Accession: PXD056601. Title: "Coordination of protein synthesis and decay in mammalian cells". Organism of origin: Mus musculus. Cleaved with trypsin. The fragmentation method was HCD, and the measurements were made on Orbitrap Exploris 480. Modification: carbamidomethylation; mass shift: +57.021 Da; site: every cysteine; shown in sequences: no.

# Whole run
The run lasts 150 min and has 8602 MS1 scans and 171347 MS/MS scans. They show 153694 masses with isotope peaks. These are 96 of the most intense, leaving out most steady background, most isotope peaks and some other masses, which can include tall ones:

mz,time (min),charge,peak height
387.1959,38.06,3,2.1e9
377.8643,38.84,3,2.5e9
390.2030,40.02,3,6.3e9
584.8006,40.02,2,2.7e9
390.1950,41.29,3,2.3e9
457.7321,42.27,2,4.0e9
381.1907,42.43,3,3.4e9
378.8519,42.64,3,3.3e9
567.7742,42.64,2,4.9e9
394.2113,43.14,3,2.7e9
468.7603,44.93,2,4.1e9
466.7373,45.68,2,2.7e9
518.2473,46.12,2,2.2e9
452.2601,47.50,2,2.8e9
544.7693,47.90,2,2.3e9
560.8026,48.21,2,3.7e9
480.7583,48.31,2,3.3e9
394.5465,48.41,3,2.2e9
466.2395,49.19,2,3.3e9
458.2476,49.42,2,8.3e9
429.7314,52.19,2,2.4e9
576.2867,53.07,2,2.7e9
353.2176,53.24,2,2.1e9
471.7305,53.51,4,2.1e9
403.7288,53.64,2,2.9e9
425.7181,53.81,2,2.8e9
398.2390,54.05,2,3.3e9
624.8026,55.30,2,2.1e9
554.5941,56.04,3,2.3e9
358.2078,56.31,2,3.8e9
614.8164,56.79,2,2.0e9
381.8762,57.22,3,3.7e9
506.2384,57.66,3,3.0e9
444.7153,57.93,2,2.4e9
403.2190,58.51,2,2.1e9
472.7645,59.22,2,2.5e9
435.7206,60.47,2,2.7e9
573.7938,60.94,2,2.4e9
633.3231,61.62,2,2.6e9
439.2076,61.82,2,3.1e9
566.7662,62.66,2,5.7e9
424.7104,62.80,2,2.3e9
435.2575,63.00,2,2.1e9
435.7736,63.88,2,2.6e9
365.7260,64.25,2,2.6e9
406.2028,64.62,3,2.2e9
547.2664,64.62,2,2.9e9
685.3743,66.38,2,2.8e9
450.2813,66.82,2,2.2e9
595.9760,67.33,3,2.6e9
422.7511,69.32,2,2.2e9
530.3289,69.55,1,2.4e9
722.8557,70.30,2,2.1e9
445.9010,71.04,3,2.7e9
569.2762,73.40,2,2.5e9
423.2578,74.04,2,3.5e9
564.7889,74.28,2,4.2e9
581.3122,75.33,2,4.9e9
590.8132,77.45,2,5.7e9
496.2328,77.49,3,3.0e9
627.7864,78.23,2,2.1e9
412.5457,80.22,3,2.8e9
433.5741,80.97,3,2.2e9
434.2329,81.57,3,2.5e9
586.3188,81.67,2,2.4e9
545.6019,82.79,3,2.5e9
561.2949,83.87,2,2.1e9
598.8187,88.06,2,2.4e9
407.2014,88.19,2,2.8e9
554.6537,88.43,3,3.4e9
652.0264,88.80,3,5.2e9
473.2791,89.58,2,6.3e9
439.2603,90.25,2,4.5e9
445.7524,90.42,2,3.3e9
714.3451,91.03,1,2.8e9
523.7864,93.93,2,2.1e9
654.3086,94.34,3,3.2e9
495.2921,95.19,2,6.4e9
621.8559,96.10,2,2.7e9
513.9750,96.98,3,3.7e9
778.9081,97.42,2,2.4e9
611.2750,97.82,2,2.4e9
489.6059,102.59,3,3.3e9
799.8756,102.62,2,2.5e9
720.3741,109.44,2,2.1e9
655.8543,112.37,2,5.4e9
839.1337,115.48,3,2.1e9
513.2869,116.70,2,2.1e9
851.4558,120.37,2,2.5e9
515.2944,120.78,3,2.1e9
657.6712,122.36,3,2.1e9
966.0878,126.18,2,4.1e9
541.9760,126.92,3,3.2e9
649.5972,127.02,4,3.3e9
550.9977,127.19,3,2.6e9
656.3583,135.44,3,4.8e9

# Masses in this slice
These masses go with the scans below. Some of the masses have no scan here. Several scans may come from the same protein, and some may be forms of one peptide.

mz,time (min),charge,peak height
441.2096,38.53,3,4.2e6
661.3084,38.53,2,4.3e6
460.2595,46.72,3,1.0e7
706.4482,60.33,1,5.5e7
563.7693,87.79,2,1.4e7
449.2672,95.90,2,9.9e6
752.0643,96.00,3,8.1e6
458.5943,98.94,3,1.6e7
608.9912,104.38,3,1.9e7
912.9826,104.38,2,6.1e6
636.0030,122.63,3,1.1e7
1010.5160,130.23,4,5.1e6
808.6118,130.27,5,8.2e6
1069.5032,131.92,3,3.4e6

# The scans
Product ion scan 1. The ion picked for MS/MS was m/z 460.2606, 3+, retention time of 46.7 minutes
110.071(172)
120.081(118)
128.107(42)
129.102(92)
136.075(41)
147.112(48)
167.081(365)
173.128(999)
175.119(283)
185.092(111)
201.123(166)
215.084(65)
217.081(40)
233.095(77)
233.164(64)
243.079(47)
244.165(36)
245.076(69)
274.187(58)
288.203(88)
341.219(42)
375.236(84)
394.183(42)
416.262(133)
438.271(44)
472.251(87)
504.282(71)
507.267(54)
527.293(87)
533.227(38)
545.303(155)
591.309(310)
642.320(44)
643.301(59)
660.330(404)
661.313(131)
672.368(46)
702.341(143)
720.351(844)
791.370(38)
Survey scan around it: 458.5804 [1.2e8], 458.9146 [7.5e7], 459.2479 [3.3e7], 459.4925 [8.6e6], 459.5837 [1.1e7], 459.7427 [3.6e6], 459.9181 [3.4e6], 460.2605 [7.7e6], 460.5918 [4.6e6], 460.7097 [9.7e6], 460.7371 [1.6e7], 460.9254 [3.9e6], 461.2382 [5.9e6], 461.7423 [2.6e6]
Peak labels: 147.112 is y1+, 244.165 is y2+, 341.219 is y3+, 438.271 is y4+, 394.183 is b3+, 507.267 is b4+, 129.102 is y1-H2O+, 110.071 is immonium H
Shortlist: {"HQQIPLHSPPPK": "very likely"}
From: Polyhomeotic-like protein 3 (Phc3, Q8CHP6)

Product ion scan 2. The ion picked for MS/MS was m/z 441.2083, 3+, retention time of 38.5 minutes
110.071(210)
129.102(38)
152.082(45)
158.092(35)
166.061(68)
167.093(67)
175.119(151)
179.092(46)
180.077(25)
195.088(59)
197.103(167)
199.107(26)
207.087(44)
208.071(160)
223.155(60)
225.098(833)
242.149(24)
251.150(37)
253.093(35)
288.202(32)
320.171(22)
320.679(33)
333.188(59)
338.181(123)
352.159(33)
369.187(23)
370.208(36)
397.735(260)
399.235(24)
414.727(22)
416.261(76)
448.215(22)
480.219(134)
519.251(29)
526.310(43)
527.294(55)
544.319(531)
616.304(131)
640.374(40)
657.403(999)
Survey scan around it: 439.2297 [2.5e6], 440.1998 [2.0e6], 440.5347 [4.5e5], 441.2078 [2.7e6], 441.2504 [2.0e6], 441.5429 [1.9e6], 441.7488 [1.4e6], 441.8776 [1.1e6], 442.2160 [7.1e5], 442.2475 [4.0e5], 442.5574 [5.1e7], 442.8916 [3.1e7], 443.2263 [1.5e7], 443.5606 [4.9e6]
Peak labels: 175.119 is y1+, 333.188 is y3+, 448.215 is y4+, 519.251 is y5+, 616.304 is y6+, 253.093 is b2+, 352.159 is b3+, 480.219 is b4+, 158.092 is y1-NH3+, 225.098 is a2+, 110.071 is immonium H
Shortlist: {"HDVQPEPADGTR": "near certain"}
From: Metal transporter CNNM3 (Cnnm3, Q32NY4)

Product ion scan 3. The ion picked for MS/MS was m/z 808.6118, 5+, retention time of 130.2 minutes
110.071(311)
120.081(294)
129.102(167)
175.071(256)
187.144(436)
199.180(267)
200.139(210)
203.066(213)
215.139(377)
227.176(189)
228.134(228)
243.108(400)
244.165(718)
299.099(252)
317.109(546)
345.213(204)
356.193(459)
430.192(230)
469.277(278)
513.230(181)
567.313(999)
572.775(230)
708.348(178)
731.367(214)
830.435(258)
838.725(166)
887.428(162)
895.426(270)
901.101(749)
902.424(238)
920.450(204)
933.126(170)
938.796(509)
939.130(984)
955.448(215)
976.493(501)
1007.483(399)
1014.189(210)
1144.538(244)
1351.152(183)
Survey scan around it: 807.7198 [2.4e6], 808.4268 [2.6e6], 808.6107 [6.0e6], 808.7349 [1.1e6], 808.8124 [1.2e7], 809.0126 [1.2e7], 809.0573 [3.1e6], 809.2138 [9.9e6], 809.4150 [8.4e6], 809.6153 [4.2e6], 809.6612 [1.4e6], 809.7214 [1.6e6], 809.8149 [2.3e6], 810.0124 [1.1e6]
Peak labels: 244.165 is y2+, 345.213 is y3+, 920.450 is y8+, 1007.483 is y9+, 1144.538 is y10+, 572.775 is y10++, 708.348 is y13++, 955.448 is y17++, 1351.152 is y24++, 901.101 is y24+++, 938.796 is y25+++, 976.493 is y26+++, 1014.189 is y27+++, 203.066 is b2+, 317.109 is b3+, 430.192 is b4+, 129.102 is y1-H2O+, 228.134 is y4-H2O++, 299.099 is b3-H2O+, 513.230 is b5-H2O+, 175.071 is a2+, 187.144 is internal LT-CO, 199.180 is internal LL-CO, 215.139 is internal LT, 227.176 is internal LL, 243.108 is internal NQ, 356.193 is internal LNQ, 469.277 is internal LLNQ, 110.071 is immonium H, 939.130 is y25+++ M+1
Shortlist: {"DSNLTLLNQLLLGLQQDLHHNQDASLHSSCTVQTPK": "very likely"}
From: Large ribosomal subunit protein bL17m (Mrpl17, Q9D8P4)

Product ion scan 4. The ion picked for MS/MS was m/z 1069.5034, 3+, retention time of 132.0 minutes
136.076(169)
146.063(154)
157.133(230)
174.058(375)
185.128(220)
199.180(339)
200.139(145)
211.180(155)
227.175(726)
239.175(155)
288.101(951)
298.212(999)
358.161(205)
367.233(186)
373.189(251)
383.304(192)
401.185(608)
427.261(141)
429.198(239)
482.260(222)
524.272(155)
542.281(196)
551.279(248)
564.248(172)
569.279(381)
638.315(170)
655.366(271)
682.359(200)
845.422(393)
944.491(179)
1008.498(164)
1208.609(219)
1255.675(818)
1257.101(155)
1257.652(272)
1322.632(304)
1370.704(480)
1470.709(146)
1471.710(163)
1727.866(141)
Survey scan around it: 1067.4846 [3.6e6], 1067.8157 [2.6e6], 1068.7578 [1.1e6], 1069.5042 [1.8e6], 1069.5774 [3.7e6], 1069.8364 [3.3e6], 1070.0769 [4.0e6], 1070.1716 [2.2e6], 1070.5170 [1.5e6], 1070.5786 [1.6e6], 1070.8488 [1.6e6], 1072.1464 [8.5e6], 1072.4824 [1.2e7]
Peak labels: 174.058 is b1+, 288.101 is b2+, 401.185 is b3+, 564.248 is b4+, 200.139 is y2-H2O+, 638.315 is y11-NH3++, 146.063 is a1+, 373.189 is a3+, 358.161 is internal DEL, 136.076 is immonium Y
Shortlist: {"(+42.01)-MNLYMDEMATTQISKDELDELKEAFAK": "toss-up"}
From: Plastin-3 (Pls3, Q3UJG9), if the peptide is right
Probable second peptide in the scan: LLAIEDIDPTLVYIQYMK, charge 2, m/z 1069.58; its peaks: 227.175 is b2+, 298.212 is b3+, 569.279 is y4+, 655.366 is b6+, 682.359 is y5+, 845.422 is y6+, 944.491 is y7+, 1255.675 is y10+, 1370.704 is y11+, 1727.866 is y14+

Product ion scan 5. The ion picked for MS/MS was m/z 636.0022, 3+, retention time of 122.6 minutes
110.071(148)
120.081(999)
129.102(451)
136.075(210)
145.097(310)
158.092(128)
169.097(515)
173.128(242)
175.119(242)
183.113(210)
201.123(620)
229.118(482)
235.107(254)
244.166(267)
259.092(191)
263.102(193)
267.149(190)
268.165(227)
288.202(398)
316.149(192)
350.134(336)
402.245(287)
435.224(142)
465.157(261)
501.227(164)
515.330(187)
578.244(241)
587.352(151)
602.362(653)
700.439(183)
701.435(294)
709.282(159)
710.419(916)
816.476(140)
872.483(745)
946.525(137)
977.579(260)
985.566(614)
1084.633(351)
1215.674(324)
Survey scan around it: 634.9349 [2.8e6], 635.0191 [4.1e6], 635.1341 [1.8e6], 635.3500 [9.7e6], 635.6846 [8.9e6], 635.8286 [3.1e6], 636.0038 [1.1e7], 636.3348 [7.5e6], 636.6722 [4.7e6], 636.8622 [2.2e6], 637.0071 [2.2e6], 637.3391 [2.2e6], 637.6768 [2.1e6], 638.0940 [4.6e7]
Peak labels: 244.166 is y2+, 587.352 is y5+, 700.439 is y6+, 872.483 is y8+, 985.566 is y9+, 1084.633 is y10+, 1215.674 is y11+, 229.118 is b2+, 578.244 is b5+, 129.102 is y1-H2O+, 201.123 is a2+, 316.149 is internal SDI, 350.134 is internal DFS, 465.157 is internal DFSD, 120.081 is immonium F
Shortlist: {"IDFSDIMVLGDINTKPK": "near certain"}
From: Solute carrier family 12 member 2 (Slc12a2, P55012)

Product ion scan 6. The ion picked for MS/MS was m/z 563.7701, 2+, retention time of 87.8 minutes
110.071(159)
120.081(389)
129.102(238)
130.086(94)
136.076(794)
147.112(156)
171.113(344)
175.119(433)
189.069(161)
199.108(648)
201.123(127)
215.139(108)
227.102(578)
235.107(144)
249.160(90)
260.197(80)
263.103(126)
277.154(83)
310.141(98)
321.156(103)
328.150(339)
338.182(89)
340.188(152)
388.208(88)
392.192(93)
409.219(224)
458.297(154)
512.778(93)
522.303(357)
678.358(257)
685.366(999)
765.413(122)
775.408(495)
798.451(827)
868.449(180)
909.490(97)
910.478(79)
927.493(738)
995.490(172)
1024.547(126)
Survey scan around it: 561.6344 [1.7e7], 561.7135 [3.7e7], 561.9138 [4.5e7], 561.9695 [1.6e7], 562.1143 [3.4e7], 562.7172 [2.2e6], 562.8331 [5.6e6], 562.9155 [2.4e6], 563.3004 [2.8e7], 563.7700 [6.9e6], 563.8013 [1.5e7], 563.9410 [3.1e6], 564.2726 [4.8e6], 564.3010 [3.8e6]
Peak labels: 175.119 is y1+, 678.358 is y5+, 775.408 is y6+, 388.208 is y6++, 995.490 is y8+, 189.069 is b2+, 120.081 is immonium F, 136.076 is immonium Y
Shortlist: {"MGYPNEFLR": "near certain"}
From: Polyhomeotic-like protein 3 (Phc3, Q8CHP6)
Probable second peptide in the scan: TPEIYLAYR, charge 2, m/z 563.30; its peaks: 199.108 is b2+, 328.150 is b3+, 338.182 is y2+, 409.219 is y3+, 522.303 is y4+, 685.366 is y5+, 798.451 is y6+, 927.493 is y7+, 1024.547 is y8+

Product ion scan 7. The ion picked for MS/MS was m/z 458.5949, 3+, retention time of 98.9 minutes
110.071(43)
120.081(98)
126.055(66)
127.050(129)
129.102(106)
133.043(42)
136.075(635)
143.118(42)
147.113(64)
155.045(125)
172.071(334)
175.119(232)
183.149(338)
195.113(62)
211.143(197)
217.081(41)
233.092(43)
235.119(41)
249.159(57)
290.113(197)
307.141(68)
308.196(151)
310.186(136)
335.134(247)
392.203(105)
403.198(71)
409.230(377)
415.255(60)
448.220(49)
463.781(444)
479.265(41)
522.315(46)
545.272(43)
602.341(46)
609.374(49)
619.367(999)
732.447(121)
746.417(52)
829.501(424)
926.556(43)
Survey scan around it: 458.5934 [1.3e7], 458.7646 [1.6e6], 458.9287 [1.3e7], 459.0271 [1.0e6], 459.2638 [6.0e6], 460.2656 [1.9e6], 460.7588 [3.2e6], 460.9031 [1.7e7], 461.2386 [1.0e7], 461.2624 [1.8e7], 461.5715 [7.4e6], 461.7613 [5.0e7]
Peak labels: 175.119 is y1+, 409.230 is y3+, 522.315 is y4+, 619.367 is y5+, 310.186 is y5++, 732.447 is y6+, 829.501 is y7+, 415.255 is y7++, 926.556 is y8+, 463.781 is y8++, 172.071 is b2+, 335.134 is b3+, 448.220 is b4+, 545.272 is b5+, 392.203 is y3-NH3+, 602.341 is y5-NH3+, 155.045 is b2-NH3+, 307.141 is a3+, 183.149 is internal LP-CO, 195.113 is internal PP, 211.143 is internal LP, 235.119 is internal PH, 308.196 is internal LPP, 110.071 is immonium H, 136.075 is immonium Y
Shortlist: {"GNYLPPLPLPHR": "near certain"}
From: Large ribosomal subunit protein bL17m (Mrpl17, Q9D8P4)

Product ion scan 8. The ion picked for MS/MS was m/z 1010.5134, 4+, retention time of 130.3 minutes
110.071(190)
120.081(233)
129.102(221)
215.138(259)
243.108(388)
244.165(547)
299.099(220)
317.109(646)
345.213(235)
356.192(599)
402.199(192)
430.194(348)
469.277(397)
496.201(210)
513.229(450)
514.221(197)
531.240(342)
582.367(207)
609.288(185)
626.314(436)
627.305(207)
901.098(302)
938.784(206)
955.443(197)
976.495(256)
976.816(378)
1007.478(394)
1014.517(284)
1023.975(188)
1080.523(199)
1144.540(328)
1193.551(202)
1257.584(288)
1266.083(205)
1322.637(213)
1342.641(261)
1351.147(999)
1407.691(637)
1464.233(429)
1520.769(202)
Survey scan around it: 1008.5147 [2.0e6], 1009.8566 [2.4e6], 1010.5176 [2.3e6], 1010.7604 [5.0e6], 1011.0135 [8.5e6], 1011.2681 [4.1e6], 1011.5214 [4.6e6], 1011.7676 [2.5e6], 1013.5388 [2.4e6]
Same neutral mass as scan 3, at another charge and at about the same time. Recurring here: scan 3's y3+, y9+, y10+, y17++, y24++, y24+++, y25+++ and y26+++.
Peak labels: 244.165 is y2+, 345.213 is y3+, 1007.478 is y9+, 1144.540 is y10+, 955.443 is y17++, 1023.975 is y18++, 1080.523 is y19++, 1266.083 is y22++, 1322.637 is y23++, 1351.147 is y24++, 901.098 is y24+++, 1407.691 is y25++, 938.784 is y25+++, 1464.233 is y26++, 976.495 is y26+++, 1520.769 is y27++, 317.109 is b3+, 430.194 is b4+, 531.240 is b5+, 129.102 is y1-H2O+, 1193.551 is y21-NH3++, 1257.584 is y22-NH3++, 1342.641 is y24-NH3++, 299.099 is b3-H2O+, 513.229 is b5-H2O+, 514.221 is b5-NH3+, 626.314 is b6-H2O+, 627.305 is b6-NH3+, 402.199 is a4+, 215.138 is internal LT, 243.108 is internal NQ, 356.192 is internal LNQ, 469.277 is internal LLNQ, 110.071 is immonium H
Shortlist: {"DSNLTLLNQLLLGLQQDLHHNQDASLHSSCTVQTPK": "very likely"}
From: Large ribosomal subunit protein bL17m (Mrpl17, Q9D8P4)

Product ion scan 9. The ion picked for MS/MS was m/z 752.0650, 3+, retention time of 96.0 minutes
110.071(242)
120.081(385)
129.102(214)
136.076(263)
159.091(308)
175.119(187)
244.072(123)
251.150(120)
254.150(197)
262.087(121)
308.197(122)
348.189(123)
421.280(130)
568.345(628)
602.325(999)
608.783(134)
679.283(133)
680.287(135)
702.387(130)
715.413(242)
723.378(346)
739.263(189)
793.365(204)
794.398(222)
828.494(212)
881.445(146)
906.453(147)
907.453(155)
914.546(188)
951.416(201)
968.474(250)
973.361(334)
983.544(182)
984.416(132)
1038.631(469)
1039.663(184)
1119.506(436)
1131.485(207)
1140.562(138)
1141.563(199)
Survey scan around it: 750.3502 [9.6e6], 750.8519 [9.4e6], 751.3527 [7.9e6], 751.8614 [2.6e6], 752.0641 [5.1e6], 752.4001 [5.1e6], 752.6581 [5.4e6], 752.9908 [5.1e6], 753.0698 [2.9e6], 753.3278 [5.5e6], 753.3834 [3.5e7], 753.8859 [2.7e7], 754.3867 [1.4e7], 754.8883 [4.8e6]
Peak labels: 175.119 is y1+, 602.325 is y6+, 715.413 is y7+, 828.494 is y8+, 1038.631 is y10+, 568.345 is y11++, 951.416 is b10+, 1119.506 is b12+, 608.783 is b13++, 308.197 is internal PPL, 421.280 is internal PPLL, 110.071 is immonium H
Shortlist: {"SPSDPTHASAPAPPLLIPAASTR": "very likely"}
From: Polyhomeotic-like protein 3 (Phc3, Q8CHP6)

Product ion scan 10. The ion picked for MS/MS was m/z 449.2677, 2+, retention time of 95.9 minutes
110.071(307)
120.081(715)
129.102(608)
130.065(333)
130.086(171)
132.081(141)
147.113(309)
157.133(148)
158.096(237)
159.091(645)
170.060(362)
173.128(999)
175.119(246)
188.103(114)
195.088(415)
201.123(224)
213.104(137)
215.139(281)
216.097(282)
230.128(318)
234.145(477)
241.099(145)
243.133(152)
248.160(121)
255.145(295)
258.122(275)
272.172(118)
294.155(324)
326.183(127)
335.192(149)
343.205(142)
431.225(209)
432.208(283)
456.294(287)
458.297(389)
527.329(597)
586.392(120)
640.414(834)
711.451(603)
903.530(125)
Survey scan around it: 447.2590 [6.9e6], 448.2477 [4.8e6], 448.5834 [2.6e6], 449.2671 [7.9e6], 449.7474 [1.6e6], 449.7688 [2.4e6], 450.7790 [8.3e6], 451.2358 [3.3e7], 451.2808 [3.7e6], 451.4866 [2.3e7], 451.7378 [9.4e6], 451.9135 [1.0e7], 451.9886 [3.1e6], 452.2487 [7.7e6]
Peak labels: 175.119 is y1+, 272.172 is y2+, 343.205 is y3+, 456.294 is y4+, 527.329 is y5+, 640.414 is y6+, 711.451 is y7+, 258.122 is b2+, 255.145 is y2-NH3+, 326.183 is y3-NH3+, 230.128 is a2+, 159.091 is immonium W
Shortlist: {"WALALAPR": "near certain"}
From: Metal transporter CNNM3 (Cnnm3, Q32NY4)

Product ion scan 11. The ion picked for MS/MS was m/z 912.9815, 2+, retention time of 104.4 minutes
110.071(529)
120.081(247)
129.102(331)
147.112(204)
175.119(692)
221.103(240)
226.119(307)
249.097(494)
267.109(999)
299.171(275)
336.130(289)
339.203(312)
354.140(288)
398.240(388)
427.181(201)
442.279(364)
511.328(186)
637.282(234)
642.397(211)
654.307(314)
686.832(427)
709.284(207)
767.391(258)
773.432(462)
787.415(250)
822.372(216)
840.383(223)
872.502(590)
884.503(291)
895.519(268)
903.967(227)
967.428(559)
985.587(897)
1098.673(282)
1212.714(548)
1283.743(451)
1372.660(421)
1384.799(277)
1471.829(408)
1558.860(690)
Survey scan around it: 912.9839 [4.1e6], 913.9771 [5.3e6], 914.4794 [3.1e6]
Peak labels: 175.119 is y1+, 442.279 is y4+, 642.397 is y6+, 773.432 is y7+, 872.502 is y8+, 985.587 is y9+, 1098.673 is y10+, 1212.714 is y11+, 1283.743 is y12+, 1384.799 is y13+, 1471.829 is y14+, 1558.860 is y15+, 267.109 is b2+, 354.140 is b3+, 840.383 is b8+, 249.097 is b2-H2O+, 336.130 is b3-H2O+, 709.284 is b7-H2O+, 822.372 is b8-H2O+, 299.171 is internal ANI, 110.071 is immonium H
Shortlist: {"EHSSTANIIVMSLPVAR": "near certain"}
From: Solute carrier family 12 member 2 (Slc12a2, P55012)

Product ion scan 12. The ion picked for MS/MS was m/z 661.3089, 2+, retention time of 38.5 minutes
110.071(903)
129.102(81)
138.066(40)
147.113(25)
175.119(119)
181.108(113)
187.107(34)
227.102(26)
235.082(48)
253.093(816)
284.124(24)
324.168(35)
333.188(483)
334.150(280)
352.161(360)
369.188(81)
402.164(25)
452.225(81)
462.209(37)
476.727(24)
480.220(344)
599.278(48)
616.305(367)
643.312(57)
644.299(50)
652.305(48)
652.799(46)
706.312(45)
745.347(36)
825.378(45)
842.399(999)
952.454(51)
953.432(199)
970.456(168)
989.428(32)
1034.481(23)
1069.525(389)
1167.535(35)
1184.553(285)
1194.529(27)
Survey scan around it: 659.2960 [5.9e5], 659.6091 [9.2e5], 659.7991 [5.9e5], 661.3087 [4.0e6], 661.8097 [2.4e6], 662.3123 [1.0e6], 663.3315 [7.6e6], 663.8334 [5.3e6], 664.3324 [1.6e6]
The same neutral mass as scan 2, in a different charge state and at about the same time. Recurring here: that scan's b2+, b3+, b4+, y1+, y3+ and y6+.
Peak labels: 175.119 is y1+, 333.188 is y3+, 616.305 is y6+, 745.347 is y7+, 842.399 is y8+, 970.456 is y9+, 1069.525 is y10+, 1184.553 is y11+, 253.093 is b2+, 352.161 is b3+, 480.220 is b4+, 706.312 is b6+, 989.428 is b9+, 599.278 is y6-NH3+, 825.378 is y8-NH3+, 952.454 is y9-H2O+, 953.432 is y9-NH3+, 476.727 is y9-H2O++, 1167.535 is y11-NH3+, 235.082 is b2-H2O+, 334.150 is b3-H2O+, 462.209 is b4-H2O+, 324.168 is a3+, 452.225 is a4+, 652.305 is prec-H2O++, 652.799 is prec-NH3++, 227.102 is internal PE, 284.124 is internal PAD, 110.071 is immonium H
Shortlist: {"HDVQPEPADGTR": "near certain"}
From: Metal transporter CNNM3 (Cnnm3, Q32NY4)

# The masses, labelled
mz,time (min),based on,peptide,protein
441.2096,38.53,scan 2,HDVQPEPADGTR,Cnnm3
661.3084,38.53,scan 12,HDVQPEPADGTR,Cnnm3
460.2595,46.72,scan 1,HQQIPLHSPPPK,Phc3
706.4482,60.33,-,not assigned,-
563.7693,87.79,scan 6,MGYPNEFLR,Phc3
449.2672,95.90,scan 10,WALALAPR,Cnnm3
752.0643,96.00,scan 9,SPSDPTHASAPAPPLLIPAASTR,Phc3
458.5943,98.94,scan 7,GNYLPPLPLPHR,Mrpl17
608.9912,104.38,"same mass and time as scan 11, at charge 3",EHSSTANIIVMSLPVAR,Slc12a2
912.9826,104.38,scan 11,EHSSTANIIVMSLPVAR,Slc12a2
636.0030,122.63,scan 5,IDFSDIMVLGDINTKPK,Slc12a2
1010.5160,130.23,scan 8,DSNLTLLNQLLLGLQQDLHHNQDASLHSSCTVQTPK,Mrpl17
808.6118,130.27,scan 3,DSNLTLLNQLLLGLQQDLHHNQDASLHSSCTVQTPK,Mrpl17
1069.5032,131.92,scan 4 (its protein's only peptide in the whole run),(+42.01)-MNLYMDEMATTQISKDELDELKEAFAK (uncertain),"Pls3, if the peptide is right (rests on one peptide)"

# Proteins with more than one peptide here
- Scans 1, 6 and 9: 3 peptides of Polyhomeotic-like protein 3 (Phc3, Q8CHP6). These scans cover residues 305-316, 651-673 and 789-797 of its 981 residues.
- Scans 2, 10 and 12: 2 peptides of Metal transporter CNNM3 (Cnnm3, Q32NY4). These scans cover residues 253-260 and 615-626 of its 713 residues.
- Scans 3, 7 and 8: 2 peptides of Large ribosomal subunit protein bL17m (Mrpl17, Q9D8P4). These scans cover residues 128-175 of its 176 residues.
- Scans 5 and 11: 2 peptides of Solute carrier family 12 member 2 (Slc12a2, P55012). These scans cover residues 1074-1090 and 1151-1167 of its 1205 residues.